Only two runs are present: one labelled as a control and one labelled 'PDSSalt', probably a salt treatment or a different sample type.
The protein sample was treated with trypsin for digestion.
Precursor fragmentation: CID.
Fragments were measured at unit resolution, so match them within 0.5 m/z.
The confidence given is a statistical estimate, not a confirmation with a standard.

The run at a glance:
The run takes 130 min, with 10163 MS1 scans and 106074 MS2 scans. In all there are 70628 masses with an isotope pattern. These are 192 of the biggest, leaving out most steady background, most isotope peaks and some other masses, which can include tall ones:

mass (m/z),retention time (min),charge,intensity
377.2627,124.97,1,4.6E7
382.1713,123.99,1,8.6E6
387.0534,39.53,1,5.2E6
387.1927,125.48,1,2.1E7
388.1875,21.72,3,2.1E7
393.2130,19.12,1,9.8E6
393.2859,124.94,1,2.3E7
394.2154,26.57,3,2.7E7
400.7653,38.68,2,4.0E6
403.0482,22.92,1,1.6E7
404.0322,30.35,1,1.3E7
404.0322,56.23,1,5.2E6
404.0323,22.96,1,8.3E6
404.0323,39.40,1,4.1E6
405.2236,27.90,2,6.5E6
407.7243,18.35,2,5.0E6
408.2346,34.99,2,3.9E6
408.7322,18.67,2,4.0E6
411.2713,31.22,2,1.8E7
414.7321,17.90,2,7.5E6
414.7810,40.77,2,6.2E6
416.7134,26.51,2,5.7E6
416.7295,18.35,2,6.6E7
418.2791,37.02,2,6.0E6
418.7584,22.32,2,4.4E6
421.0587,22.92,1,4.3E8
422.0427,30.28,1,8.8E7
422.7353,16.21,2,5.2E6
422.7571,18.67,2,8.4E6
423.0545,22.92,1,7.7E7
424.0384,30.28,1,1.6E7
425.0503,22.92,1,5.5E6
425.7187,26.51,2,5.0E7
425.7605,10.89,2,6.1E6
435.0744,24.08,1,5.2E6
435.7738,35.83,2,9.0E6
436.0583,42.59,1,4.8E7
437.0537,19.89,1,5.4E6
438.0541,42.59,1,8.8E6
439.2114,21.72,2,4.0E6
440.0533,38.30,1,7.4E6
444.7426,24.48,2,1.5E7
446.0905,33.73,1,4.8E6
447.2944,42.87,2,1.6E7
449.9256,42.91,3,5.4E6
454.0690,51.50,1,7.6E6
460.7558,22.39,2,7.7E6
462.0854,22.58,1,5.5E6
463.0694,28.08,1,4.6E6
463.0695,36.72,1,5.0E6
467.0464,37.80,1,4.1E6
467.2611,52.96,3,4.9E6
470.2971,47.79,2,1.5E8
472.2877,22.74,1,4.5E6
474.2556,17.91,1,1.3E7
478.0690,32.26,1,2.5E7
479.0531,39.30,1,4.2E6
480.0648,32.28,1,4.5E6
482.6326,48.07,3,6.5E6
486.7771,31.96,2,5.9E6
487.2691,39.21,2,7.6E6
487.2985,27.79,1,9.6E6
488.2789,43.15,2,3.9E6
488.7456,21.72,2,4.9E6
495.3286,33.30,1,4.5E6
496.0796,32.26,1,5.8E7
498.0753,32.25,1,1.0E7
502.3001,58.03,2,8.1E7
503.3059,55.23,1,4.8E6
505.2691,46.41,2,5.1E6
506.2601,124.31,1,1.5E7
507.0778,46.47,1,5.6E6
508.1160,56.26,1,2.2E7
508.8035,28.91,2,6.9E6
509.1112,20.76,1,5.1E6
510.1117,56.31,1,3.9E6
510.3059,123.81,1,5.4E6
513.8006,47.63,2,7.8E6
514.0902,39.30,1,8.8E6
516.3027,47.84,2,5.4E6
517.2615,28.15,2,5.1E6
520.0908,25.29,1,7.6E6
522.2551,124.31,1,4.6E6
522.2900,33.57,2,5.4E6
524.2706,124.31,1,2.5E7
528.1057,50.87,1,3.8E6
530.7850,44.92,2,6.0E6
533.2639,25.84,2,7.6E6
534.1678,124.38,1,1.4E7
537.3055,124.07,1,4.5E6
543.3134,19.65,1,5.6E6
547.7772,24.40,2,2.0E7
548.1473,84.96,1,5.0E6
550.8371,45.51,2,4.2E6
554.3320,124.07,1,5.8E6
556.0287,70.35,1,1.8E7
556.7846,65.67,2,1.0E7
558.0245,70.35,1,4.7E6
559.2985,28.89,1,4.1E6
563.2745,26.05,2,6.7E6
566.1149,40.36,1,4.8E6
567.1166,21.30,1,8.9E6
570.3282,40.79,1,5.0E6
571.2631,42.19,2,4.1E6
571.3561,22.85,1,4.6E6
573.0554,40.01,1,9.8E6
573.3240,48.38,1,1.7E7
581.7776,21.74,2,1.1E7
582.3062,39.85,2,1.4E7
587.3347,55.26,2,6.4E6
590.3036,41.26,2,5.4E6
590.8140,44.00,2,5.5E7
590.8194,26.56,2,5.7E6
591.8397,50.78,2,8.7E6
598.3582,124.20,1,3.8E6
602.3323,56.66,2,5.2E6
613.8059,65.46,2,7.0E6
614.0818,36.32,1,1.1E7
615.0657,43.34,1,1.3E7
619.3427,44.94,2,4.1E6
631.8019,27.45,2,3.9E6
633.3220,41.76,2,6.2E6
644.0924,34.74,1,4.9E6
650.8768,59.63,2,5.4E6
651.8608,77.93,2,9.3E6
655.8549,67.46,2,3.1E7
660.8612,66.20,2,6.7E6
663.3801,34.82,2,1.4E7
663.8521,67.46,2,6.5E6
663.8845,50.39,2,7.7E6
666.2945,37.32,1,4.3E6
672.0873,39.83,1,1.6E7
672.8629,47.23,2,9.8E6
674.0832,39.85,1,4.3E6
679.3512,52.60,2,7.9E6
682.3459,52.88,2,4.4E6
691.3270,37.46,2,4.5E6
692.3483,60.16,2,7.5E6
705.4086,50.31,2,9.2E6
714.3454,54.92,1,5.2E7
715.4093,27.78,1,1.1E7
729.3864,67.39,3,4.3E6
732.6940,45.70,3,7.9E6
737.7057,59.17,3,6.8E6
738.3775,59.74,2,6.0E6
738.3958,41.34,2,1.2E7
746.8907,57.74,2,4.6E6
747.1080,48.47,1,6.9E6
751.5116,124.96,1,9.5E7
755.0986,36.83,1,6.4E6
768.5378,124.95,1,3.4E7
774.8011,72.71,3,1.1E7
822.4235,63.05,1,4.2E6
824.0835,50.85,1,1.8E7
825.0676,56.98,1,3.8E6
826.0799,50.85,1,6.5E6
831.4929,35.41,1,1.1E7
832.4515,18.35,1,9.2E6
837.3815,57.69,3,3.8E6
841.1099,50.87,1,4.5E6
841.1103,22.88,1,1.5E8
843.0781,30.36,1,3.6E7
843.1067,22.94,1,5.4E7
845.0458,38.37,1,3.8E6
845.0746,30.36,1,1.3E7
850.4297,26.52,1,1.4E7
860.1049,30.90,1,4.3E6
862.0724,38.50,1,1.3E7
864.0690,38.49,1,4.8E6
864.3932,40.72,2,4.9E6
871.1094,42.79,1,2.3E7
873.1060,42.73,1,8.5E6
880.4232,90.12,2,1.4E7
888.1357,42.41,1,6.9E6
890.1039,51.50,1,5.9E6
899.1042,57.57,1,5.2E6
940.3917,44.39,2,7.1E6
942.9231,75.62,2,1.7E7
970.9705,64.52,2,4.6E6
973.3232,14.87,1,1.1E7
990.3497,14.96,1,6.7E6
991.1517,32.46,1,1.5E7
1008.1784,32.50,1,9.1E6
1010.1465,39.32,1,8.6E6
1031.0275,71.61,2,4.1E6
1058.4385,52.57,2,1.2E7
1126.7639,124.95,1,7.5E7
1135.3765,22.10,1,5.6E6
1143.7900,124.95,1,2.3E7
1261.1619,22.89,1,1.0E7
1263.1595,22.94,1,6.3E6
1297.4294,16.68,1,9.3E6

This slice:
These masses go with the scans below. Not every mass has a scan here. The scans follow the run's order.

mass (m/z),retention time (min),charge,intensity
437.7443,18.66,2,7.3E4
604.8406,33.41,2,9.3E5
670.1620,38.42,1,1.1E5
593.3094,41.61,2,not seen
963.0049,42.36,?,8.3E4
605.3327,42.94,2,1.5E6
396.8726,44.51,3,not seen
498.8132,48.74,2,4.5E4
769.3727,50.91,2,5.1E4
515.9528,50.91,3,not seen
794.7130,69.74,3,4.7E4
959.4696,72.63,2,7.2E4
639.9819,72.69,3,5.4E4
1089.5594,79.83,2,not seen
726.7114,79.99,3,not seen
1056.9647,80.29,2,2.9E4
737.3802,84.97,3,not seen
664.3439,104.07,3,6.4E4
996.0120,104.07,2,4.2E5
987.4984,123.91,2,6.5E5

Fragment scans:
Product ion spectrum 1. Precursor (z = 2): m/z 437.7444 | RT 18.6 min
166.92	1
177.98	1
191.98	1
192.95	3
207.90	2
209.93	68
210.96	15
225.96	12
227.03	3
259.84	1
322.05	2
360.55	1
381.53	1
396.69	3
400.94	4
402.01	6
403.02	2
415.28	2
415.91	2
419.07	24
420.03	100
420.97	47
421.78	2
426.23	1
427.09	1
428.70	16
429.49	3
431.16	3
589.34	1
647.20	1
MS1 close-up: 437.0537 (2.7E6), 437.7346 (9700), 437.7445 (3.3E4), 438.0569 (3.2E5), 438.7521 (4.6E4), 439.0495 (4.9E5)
Peak assignments: none made
Interpretation: no reliable match

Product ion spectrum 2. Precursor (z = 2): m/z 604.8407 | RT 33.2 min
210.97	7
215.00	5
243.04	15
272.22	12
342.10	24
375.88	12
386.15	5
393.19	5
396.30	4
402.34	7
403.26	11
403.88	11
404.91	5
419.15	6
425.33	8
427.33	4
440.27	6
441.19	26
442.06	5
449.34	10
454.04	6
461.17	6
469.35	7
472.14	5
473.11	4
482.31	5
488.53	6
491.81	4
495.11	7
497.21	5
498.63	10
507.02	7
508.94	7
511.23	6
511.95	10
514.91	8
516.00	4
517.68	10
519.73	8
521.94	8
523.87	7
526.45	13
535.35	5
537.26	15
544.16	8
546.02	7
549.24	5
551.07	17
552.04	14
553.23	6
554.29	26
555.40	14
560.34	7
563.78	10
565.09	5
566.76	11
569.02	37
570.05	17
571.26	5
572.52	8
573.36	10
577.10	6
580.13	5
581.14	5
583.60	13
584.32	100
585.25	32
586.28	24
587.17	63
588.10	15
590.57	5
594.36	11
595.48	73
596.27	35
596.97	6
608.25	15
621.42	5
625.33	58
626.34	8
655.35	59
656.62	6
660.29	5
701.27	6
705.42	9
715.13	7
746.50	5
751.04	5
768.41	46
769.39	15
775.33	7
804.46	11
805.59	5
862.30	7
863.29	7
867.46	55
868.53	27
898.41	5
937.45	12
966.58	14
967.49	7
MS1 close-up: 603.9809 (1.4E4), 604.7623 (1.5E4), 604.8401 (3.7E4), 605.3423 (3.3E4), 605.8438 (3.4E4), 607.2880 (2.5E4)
Peak assignments: 272.22 -> y(2) | 386.15 -> y(3) | 584.32 -> y(5) | 655.35 -> y(6) | 768.41 -> y(7) | 867.46 -> y(8) | 966.58 -> y(9) | 243.04 -> b(3) | 342.10 -> b(4) | 441.19 -> b(5) | 554.29 -> b(6) | 625.33 -> b(7) | 937.45 -> b(10) | 537.26 -> b(6)-NH3 | 608.25 -> b(7)-NH3 | 705.42 -> b(8)-NH3 | 215.00 -> a(3) | 595.48 -> prec-H2O^2+ | 442.06 -> b(5) isotope | 585.25 -> y(5) isotope | 626.34 -> b(7) isotope | 769.39 -> y(7) isotope | 868.53 -> y(8) isotope | 967.49 -> y(9) isotope
Interpretation: NGAVVLAPTNPR
Match confidence: 99%

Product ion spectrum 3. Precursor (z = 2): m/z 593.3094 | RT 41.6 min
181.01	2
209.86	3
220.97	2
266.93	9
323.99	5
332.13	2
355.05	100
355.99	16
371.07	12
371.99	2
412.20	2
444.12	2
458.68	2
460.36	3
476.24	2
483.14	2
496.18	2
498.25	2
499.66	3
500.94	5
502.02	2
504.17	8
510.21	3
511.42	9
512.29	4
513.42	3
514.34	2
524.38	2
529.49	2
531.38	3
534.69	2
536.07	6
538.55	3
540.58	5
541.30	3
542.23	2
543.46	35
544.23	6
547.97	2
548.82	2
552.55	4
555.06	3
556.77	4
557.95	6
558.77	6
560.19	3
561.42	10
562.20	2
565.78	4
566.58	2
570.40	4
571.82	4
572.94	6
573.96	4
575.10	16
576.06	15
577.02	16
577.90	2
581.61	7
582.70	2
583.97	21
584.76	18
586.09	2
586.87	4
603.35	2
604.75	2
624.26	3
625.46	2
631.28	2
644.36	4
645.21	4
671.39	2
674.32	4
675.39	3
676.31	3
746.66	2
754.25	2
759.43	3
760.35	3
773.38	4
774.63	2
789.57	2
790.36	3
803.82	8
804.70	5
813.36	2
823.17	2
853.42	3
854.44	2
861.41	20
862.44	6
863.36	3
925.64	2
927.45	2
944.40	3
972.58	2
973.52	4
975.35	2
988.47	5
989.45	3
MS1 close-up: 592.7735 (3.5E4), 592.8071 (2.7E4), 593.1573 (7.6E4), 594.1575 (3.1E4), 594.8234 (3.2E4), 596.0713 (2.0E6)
Peak assignments: 412.20 -> y(3) | 541.30 -> y(4) | 925.64 -> y(8) | 543.46 -> y(9)^2+ | 644.36 -> b(6) | 773.38 -> b(7) | 583.97 -> prec-H2O^2+
Interpretation: VC(cam)AEAIEKHK via the M+1 peak
Match confidence: 98%

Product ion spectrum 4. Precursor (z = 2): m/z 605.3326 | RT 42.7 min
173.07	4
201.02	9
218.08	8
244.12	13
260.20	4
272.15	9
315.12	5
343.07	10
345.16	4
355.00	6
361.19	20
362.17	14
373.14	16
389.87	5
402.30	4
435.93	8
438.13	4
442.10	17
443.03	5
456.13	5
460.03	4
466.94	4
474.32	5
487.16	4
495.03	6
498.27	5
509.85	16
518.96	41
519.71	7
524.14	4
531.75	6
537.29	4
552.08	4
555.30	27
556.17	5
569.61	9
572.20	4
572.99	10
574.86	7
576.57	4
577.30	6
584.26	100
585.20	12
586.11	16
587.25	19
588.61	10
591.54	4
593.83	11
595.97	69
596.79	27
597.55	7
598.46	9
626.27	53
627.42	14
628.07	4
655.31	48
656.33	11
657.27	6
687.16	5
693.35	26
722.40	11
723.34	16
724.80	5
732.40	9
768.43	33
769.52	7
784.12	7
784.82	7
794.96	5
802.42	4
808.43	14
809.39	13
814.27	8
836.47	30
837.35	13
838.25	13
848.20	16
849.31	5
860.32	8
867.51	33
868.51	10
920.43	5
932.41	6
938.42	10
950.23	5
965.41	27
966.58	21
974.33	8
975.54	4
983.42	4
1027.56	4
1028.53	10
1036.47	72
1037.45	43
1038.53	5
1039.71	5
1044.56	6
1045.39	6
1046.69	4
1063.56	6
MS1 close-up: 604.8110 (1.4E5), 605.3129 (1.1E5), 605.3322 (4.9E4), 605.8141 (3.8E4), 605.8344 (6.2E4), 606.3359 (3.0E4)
Compared with scan 2, this peptide measures about 0.98 Da heavier. Recurring here: scan 2's y(2), y(5), y(6), y(7) and y(8).
Peak assignments: 272.15 -> y(2) | 487.16 -> y(4) | 584.26 -> y(5) | 655.31 -> y(6) | 768.43 -> y(7) | 867.51 -> y(8) | 173.07 -> b(2) | 244.12 -> b(3) | 343.07 -> b(4) | 442.10 -> b(5) | 555.30 -> b(6) | 626.27 -> b(7) | 723.34 -> b(8) | 938.42 -> b(10) | 537.29 -> b(6)-H2O | 920.43 -> b(10)-H2O | 315.12 -> a(4) | 595.97 -> prec-H2O^2+ | 443.03 -> b(5) isotope | 556.17 -> b(6) isotope | 585.20 -> y(5) isotope | 627.42 -> b(7) isotope | 656.33 -> y(6) isotope | 769.52 -> y(7) isotope | 868.51 -> y(8) isotope
Interpretation: N(deam)GAVVLAPTNPR
Match confidence: 98%

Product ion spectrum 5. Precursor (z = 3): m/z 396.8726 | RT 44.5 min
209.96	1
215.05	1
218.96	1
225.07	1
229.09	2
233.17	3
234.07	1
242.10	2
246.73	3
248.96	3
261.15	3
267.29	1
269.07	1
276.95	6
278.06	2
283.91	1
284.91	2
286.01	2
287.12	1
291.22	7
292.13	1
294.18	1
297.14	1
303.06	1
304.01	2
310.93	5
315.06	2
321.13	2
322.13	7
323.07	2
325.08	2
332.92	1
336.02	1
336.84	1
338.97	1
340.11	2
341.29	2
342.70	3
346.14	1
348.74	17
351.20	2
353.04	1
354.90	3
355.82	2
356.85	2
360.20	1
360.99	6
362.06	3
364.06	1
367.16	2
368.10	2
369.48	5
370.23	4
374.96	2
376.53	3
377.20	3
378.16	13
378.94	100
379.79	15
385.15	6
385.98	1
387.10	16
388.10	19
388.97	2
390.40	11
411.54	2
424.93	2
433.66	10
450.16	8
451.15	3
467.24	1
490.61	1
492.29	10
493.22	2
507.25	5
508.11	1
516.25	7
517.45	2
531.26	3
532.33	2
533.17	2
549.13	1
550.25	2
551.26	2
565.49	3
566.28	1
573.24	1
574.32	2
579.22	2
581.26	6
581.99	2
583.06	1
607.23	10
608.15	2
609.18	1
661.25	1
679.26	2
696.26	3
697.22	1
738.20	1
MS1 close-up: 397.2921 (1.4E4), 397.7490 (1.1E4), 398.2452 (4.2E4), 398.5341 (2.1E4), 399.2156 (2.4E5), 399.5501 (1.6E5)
Peak assignments: 322.13 -> y(2) | 450.16 -> y(3) | 581.26 -> y(4) | 696.26 -> y(5) | 348.74 -> y(5)^2+ | 492.29 -> b(5) | 607.23 -> b(6) | 433.66 -> b(8)^2+ | 507.25 -> b(9)^2+ | 390.40 -> prec-H2O^3+ | 451.15 -> y(3) isotope | 493.22 -> b(5) isotope | 608.15 -> b(6) isotope | 697.22 -> y(5) isotope
Interpretation: HAGIIDMQFR via the M+1 peak
Match confidence: 99%

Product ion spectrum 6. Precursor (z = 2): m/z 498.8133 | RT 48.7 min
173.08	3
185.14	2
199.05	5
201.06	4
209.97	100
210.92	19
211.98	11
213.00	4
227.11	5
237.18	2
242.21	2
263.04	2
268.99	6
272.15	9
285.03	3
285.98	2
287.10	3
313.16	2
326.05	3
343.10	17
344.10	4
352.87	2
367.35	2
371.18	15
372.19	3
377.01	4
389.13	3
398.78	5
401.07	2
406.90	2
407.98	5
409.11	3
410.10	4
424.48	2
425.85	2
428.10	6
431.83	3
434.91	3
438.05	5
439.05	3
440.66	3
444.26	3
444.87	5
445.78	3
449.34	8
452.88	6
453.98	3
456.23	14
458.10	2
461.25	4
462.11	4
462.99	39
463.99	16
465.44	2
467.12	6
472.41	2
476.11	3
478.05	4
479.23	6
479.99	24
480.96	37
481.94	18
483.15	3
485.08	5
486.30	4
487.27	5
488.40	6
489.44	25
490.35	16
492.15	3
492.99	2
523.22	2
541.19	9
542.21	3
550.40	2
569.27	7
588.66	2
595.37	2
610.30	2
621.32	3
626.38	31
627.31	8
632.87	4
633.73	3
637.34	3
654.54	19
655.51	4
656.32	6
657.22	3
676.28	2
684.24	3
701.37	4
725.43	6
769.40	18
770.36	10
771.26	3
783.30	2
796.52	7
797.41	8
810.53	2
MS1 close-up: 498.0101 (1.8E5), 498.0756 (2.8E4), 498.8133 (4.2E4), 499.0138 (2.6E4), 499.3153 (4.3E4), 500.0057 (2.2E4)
Peak assignments: 343.10 -> y(3) | 456.23 -> y(4) | 626.38 -> y(6) | 725.43 -> y(7) | 796.52 -> y(8) | 201.06 -> b(2) | 272.15 -> b(3) | 371.18 -> b(4) | 541.19 -> b(6) | 654.54 -> b(7) | 523.22 -> b(6)-H2O | 173.08 -> a(2) | 372.19 -> b(4) isotope | 542.21 -> b(6) isotope | 627.31 -> y(6) isotope | 655.51 -> b(7) isotope
Interpretation: SLAVGIIPAR
Match confidence: 99%

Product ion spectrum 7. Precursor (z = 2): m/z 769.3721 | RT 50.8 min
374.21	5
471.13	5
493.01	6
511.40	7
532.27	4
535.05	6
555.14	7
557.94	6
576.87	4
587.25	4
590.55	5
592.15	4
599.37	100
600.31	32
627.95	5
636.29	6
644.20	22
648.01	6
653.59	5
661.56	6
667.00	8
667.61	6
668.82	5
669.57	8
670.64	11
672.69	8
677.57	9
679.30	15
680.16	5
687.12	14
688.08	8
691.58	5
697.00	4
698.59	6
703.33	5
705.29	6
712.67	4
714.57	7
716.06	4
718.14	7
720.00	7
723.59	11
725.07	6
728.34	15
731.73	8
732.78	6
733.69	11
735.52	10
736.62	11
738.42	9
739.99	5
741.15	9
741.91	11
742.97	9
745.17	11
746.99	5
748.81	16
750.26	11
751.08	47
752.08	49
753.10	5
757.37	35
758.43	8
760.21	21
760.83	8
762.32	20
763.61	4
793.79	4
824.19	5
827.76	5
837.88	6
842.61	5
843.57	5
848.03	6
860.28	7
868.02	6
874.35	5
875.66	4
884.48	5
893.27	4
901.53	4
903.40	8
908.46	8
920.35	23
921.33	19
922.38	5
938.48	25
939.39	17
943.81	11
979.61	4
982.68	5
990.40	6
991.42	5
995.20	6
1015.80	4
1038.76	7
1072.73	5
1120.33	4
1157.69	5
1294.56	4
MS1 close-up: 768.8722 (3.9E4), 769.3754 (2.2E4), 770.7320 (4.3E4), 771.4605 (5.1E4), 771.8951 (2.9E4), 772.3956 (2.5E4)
Peak assignments: 374.21 -> y(3) | 599.37 -> y(5) | 762.32 -> y(6) | 1294.56 -> y(11) | 938.48 -> b(8) | 644.20 -> b(6)-H2O | 757.37 -> b(7)-H2O | 920.35 -> b(8)-H2O | 760.21 -> prec-H2O^2+ | 600.31 -> y(5) isotope | 758.43 -> b(7)-H2O isotope | 939.39 -> b(8) isotope
Interpretation: ELGSC(cam)DLYPQNLK via the M+1 peak
Match confidence: 99%

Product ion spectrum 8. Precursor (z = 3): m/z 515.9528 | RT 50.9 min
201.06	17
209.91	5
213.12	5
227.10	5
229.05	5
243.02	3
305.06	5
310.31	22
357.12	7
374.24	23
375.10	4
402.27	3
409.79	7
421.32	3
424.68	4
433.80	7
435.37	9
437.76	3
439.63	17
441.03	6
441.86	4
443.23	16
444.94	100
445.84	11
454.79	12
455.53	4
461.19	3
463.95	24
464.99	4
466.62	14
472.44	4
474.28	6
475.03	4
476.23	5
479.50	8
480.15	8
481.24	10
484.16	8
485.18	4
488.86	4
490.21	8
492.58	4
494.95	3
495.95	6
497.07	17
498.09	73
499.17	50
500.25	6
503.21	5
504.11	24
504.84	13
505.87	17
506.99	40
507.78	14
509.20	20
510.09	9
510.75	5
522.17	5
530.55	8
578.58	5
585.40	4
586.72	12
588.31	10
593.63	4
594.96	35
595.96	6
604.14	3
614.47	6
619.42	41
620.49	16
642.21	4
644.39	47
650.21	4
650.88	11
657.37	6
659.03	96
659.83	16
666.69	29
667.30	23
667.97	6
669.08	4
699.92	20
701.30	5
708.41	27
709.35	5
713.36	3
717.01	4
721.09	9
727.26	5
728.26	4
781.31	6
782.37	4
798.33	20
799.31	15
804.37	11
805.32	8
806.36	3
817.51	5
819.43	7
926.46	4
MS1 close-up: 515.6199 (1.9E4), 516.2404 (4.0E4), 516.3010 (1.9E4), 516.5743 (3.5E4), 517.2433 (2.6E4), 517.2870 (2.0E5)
Peak assignments: 619.42 -> y(5) | 310.31 -> y(5)^2+ | 374.24 -> y(6)^2+ | 466.62 -> y(8)^2+ | 530.55 -> y(9)^2+ | 594.96 -> y(10)^2+ | 659.03 -> y(11)^2+ | 357.12 -> b(3) | 727.26 -> b(6) | 798.33 -> b(7) | 926.46 -> b(8) | 463.95 -> b(8)^2+ | 454.79 -> b(8)-H2O^2+ | 201.06 -> a(2) | 620.49 -> y(5) isotope
Interpretation: DLQEQLAKPYLAR via the M+1 peak
Match confidence: 99%

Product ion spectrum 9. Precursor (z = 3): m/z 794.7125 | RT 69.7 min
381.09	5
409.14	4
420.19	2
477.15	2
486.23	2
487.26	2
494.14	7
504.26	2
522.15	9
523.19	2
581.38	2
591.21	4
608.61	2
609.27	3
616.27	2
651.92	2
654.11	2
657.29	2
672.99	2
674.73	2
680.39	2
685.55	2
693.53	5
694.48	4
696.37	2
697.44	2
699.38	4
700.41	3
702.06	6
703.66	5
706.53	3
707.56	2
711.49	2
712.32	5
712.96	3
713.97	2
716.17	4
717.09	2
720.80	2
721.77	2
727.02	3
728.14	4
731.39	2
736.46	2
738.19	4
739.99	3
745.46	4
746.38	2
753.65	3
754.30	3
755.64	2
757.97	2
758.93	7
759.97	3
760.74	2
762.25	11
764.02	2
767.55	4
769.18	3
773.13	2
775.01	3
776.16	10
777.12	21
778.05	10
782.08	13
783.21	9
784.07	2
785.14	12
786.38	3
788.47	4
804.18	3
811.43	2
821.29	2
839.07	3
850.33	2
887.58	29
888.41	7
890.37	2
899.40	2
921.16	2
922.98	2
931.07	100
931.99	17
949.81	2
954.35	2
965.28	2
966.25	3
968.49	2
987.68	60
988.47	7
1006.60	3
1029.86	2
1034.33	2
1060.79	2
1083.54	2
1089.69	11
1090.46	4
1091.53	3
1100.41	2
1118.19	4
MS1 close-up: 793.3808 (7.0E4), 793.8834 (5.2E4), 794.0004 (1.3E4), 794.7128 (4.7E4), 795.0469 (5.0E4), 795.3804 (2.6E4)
Peak assignments: 699.38 -> y(6) | 887.58 -> y(16)^2+ | 931.07 -> y(17)^2+ | 987.68 -> y(18)^2+ | 1089.69 -> y(20)^2+ | 776.16 -> y(21)^3+ | 409.14 -> b(4) | 522.15 -> b(5) | 609.27 -> b(6) | 523.19 -> b(5) isotope
Interpretation: GFGFISPDDGSEDLFVHQSSIK
Match confidence: 90%

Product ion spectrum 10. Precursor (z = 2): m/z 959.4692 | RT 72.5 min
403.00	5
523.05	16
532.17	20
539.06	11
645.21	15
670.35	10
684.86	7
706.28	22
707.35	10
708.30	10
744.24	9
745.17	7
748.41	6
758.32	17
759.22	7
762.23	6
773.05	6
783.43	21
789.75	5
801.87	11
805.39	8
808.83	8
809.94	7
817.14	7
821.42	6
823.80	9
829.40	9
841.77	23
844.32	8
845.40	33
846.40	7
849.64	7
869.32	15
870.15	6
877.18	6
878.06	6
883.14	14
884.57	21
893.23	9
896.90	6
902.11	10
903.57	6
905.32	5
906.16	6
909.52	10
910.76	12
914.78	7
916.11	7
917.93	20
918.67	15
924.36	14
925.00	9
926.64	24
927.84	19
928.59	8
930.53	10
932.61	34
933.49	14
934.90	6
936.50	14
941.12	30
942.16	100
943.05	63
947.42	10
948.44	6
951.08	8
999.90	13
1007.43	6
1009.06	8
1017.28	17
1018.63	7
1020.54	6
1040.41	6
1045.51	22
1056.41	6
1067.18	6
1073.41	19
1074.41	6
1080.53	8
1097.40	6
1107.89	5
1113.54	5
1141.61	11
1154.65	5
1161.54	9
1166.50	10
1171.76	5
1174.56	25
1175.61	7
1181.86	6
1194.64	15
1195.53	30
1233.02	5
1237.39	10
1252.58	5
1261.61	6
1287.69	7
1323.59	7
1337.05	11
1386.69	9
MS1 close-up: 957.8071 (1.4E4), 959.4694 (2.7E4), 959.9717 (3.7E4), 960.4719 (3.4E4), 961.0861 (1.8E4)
Peak assignments: 403.00 -> y(3) | 532.17 -> y(4) | 645.21 -> y(5) | 758.32 -> y(6) | 845.40 -> y(7) | 1045.51 -> y(9) | 1174.56 -> y(10) | 1287.69 -> y(11) | 902.11 -> y(15)^2+ | 744.24 -> b(6) | 1073.41 -> b(9) | 1386.69 -> b(12) | 1056.41 -> b(9)-NH3 | 759.22 -> y(6) isotope | 846.40 -> y(7) isotope | 1074.41 -> b(9) isotope | 1175.61 -> y(10) isotope
Interpretation: DC(cam)INQIESLSLLENNR
Match confidence: 99%

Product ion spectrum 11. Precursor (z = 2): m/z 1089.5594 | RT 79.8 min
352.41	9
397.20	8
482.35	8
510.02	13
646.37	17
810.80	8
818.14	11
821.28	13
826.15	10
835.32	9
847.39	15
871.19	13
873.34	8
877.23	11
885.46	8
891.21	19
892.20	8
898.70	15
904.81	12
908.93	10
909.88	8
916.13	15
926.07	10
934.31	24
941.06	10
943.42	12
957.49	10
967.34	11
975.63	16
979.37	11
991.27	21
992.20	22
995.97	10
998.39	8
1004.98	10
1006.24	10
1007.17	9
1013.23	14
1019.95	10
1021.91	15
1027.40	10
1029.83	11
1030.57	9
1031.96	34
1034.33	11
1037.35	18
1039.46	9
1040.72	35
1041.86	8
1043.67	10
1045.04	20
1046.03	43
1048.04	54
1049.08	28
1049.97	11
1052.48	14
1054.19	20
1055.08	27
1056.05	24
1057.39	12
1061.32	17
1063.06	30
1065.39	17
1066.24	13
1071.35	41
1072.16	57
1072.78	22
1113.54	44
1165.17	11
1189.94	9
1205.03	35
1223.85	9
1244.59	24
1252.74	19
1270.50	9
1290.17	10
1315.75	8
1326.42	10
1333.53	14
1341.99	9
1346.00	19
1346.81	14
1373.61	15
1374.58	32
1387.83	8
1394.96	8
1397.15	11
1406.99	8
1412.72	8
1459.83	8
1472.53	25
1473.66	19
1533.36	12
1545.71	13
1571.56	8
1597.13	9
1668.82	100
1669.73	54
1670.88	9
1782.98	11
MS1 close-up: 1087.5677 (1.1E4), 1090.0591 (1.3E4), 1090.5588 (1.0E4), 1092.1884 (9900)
Peak assignments: 1113.54 -> y(10) | 1244.59 -> y(11) | 1373.61 -> y(12) | 1668.82 -> y(15) | 1046.03 -> y(19)^2+ | 397.20 -> b(4) | 934.31 -> b(9) | 1065.39 -> b(10) | 998.39 -> y(9)-H2O | 1066.24 -> b(10) isotope | 1669.73 -> y(15) isotope
Interpretation: SPPDIPVVEMPEDLALNVSR
Match confidence: 90%

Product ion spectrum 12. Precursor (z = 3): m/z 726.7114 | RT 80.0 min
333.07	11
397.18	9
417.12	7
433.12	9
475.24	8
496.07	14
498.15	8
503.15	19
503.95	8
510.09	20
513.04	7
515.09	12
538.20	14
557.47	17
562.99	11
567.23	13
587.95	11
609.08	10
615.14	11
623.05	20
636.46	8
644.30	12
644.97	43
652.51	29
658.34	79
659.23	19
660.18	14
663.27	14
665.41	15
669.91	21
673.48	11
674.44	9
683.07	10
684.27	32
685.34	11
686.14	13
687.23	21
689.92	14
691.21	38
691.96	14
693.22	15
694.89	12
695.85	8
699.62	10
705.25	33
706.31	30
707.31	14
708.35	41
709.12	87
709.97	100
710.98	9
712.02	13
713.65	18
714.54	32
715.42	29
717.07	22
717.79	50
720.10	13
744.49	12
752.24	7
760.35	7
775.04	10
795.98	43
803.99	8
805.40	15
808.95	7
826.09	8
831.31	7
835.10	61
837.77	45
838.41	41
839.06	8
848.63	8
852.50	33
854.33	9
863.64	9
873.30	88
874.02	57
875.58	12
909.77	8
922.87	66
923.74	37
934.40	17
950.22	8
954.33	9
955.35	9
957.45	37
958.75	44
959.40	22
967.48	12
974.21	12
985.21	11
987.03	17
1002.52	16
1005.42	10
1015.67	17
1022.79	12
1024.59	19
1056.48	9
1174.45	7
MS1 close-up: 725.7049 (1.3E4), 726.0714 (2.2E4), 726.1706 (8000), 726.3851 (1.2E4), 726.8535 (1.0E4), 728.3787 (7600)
Peak assignments: 475.24 -> y(4) | 557.47 -> y(10)^2+ | 623.05 -> y(11)^2+ | 835.10 -> y(15)^2+ | 397.18 -> b(4) | 805.40 -> b(8) | 934.40 -> b(9) | 760.35 -> b(14)^2+ | 795.98 -> b(15)^2+ | 852.50 -> b(16)^2+ | 909.77 -> b(17)^2+ | 958.75 -> b(18)^2+ | 1002.52 -> b(19)^2+ | 826.09 -> y(15)-H2O^2+ | 950.22 -> b(18)-H2O^2+
Interpretation: SPPDIPVVEMPEDLALNVSR
Match confidence: 90%

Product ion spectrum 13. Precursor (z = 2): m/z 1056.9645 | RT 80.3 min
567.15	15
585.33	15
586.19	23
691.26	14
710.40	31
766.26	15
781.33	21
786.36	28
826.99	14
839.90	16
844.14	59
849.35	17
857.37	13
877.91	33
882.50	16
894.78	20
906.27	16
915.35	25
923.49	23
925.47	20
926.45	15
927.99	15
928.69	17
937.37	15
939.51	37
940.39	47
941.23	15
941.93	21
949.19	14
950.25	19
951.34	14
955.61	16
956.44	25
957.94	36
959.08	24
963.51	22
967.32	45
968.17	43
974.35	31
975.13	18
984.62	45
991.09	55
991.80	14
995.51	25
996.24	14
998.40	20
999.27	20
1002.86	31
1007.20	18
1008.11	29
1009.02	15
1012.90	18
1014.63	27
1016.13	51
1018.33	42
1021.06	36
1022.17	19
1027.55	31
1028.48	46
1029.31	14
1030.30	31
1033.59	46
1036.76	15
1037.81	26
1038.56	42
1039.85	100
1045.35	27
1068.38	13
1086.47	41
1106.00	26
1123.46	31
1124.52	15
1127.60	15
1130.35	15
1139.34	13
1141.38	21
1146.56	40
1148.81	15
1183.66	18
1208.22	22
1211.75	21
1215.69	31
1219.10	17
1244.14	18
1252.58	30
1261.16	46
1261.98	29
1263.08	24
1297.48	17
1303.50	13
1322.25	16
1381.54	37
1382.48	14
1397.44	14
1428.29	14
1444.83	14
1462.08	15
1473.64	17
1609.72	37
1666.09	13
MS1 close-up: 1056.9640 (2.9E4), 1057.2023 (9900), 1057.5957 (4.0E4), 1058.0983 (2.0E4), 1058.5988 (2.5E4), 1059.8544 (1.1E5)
Peak assignments: 710.40 -> y(6) | 781.33 -> y(7) | 967.32 -> y(9) | 1123.46 -> y(11) | 1252.58 -> y(12) | 1381.54 -> y(13) | 691.26 -> y(13)^2+ | 1609.72 -> y(15) | 1146.56 -> b(10) | 1124.52 -> y(11) isotope | 1382.48 -> y(13) isotope
Interpretation: FNLEDIEEGVEGAGFDDEK
Match confidence: 80%

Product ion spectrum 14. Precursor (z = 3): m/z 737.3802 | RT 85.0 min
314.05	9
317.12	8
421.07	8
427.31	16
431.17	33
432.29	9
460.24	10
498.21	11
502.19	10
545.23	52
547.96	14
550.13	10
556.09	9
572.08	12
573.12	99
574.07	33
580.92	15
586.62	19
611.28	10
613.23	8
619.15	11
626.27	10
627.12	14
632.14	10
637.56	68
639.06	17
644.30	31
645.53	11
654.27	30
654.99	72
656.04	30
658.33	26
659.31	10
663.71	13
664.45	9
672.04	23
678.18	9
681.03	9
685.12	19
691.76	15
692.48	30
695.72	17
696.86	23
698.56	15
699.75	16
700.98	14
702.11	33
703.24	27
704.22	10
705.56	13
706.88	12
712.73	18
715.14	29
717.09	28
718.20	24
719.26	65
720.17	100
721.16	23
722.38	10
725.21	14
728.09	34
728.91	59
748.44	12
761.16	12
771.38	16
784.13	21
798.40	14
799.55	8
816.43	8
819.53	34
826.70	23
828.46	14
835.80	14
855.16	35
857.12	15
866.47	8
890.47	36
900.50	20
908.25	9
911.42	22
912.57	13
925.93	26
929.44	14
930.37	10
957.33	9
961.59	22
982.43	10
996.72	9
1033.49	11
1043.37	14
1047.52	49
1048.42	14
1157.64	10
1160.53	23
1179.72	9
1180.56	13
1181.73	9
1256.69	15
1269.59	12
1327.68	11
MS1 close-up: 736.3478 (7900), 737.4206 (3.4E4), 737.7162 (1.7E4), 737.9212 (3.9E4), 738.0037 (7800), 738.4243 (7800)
Peak assignments: 431.17 -> y(5) | 502.19 -> y(6) | 573.12 -> y(7) | 644.30 -> y(8) | 715.14 -> y(9) | 828.46 -> y(10) | 857.12 -> y(18)^2+ | 498.21 -> b(5) | 613.23 -> b(6) | 957.33 -> b(9) | 691.76 -> b(13)^2+ | 748.44 -> b(14)^2+ | 819.53 -> b(16)^2+ | 855.16 -> b(17)^2+ | 890.47 -> b(18)^2+ | 925.93 -> b(19)^2+ | 961.59 -> b(20)^2+ | 626.27 -> y(8)-H2O or b(12)-H2O^2+ | 432.29 -> y(5) isotope | 574.07 -> y(7) isotope
Interpretation: LLGDVDNDDPSQLLAAAAAAAAK
Match confidence: 90%

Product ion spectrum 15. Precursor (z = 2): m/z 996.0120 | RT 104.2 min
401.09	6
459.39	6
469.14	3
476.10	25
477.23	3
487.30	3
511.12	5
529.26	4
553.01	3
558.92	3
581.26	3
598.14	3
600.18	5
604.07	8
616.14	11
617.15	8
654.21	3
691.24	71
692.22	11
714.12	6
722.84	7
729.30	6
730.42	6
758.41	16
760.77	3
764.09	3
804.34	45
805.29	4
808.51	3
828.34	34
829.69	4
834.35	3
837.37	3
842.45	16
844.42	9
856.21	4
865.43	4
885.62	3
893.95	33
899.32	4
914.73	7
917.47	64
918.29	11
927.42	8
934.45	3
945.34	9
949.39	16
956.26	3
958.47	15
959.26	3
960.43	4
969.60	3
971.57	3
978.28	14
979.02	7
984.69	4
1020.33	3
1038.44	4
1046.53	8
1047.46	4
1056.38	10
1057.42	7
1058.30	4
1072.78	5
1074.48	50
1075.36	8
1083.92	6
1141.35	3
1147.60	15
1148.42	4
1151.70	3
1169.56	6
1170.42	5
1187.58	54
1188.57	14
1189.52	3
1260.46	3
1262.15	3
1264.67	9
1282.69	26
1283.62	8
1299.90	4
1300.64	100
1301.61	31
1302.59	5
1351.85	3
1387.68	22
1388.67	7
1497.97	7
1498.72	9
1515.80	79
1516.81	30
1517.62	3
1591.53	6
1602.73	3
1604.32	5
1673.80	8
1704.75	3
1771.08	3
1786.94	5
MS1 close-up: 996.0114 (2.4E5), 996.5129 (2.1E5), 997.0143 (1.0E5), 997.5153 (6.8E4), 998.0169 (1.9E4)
Peak assignments: 476.10 -> y(5) | 604.07 -> y(7) | 691.24 -> y(8) | 804.34 -> y(9) | 917.47 -> y(10) | 1046.53 -> y(11) | 1147.60 -> y(12) | 1704.75 -> y(17) | 844.42 -> b(8) | 945.34 -> b(9) | 1074.48 -> b(10) | 1187.58 -> b(11) | 1300.64 -> b(12) | 1387.68 -> b(13) | 1515.80 -> b(15) | 1602.73 -> b(16) | 1673.80 -> b(17) | 1786.94 -> b(18) | 529.26 -> y(6)-H2O | 927.42 -> b(9)-H2O | 1056.38 -> b(10)-H2O | 1169.56 -> b(11)-H2O | 1282.69 -> b(12)-H2O | 1498.72 -> b(15)-NH3 | 477.23 -> y(5) isotope | 692.22 -> y(8) isotope | 805.29 -> y(9) isotope | 918.29 -> y(10) isotope | 1047.46 -> y(11) isotope | 1075.36 -> b(10) isotope | 1148.42 -> y(12) isotope | 1170.42 -> b(11)-H2O isotope | 1188.57 -> b(11) isotope | 1301.61 -> b(12) isotope | 1388.67 -> b(13) isotope | 1516.81 -> b(15) isotope
Interpretation: QASITTELTEIISGASALEG
Match confidence: 99%

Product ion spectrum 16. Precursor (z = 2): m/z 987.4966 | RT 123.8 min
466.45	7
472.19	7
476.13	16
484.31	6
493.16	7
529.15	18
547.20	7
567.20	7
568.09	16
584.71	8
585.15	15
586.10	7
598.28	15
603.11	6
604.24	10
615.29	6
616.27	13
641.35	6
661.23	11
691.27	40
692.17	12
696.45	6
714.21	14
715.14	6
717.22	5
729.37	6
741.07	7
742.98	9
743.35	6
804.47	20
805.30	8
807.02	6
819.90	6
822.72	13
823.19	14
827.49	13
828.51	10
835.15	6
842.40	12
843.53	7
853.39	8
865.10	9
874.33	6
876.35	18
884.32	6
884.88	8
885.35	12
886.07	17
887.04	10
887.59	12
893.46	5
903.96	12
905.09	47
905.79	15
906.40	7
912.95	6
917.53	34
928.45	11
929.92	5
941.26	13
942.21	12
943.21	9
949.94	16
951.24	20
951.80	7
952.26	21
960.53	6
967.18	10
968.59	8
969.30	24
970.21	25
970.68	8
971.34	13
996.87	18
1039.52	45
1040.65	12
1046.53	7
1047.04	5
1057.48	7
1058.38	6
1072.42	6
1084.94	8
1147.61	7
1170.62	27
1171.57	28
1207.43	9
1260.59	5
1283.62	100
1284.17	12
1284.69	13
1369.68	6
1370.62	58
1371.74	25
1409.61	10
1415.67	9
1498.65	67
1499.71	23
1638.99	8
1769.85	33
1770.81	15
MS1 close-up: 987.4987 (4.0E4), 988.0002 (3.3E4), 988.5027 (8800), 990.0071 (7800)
Against scan 15, this peptide measures about 17.03 Da lighter. Recurring here: scan 15's y(5), y(7), y(8), y(9), y(10), y(11) and y(12). Shifted by that mass: that scan's b(8) to 827.49, b(9) to 928.45, b(10) to 1057.48, b(11) to 1170.62, b(12) to 1283.62.
Peak assignments: 476.13 -> y(5) | 547.20 -> y(6) | 604.24 -> y(7) | 691.27 -> y(8) | 804.47 -> y(9) | 917.53 -> y(10) | 1046.53 -> y(11) | 1147.61 -> y(12) | 1260.59 -> y(13) | 484.31 -> b(5) | 585.15 -> b(6) | 714.21 -> b(7) | 827.49 -> b(8) | 928.45 -> b(9) | 1057.48 -> b(10) | 1170.62 -> b(11) | 1283.62 -> b(12) | 1370.62 -> b(13) | 1498.65 -> b(15) | 1769.85 -> b(18) | 529.15 -> y(6)-H2O | 567.20 -> b(6)-H2O | 568.09 -> b(6)-NH3 | 696.45 -> b(7)-H2O | 1039.52 -> b(10)-H2O | 1409.61 -> b(14)-H2O | 586.10 -> b(6) isotope | 692.17 -> y(8) isotope | 715.14 -> b(7) isotope | 805.30 -> y(9) isotope | 1040.65 -> b(10)-H2O isotope | 1058.38 -> b(10) isotope | 1371.74 -> b(13) isotope | 1499.71 -> b(15) isotope | 1770.81 -> b(18) isotope
Interpretation: (pyro)-QASITTELTEIISGASALEG
Match confidence: 99%

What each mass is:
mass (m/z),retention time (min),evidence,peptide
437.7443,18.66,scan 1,no label
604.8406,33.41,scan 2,NGAVVLAPTNPR
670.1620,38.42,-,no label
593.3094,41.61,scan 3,VC(cam)AEAIEKHK via the M+1 peak
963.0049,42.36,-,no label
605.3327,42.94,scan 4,N(deam)GAVVLAPTNPR
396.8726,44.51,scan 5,HAGIIDMQFR via the M+1 peak
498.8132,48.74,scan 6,SLAVGIIPAR
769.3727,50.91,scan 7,ELGSC(cam)DLYPQNLK via the M+1 peak
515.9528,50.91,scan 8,DLQEQLAKPYLAR via the M+1 peak
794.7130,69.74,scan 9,GFGFISPDDGSEDLFVHQSSIK
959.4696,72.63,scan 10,DC(cam)INQIESLSLLENNR
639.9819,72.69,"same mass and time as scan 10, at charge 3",DC(cam)INQIESLSLLENNR
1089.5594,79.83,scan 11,SPPDIPVVEMPEDLALNVSR
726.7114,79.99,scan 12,SPPDIPVVEMPEDLALNVSR
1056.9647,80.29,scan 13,FNLEDIEEGVEGAGFDDEK (uncertain)
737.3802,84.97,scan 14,LLGDVDNDDPSQLLAAAAAAAAK
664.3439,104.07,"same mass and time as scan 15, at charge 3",QASITTELTEIISGASALEG
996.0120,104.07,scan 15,QASITTELTEIISGASALEG
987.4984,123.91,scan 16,(pyro)-QASITTELTEIISGASALEG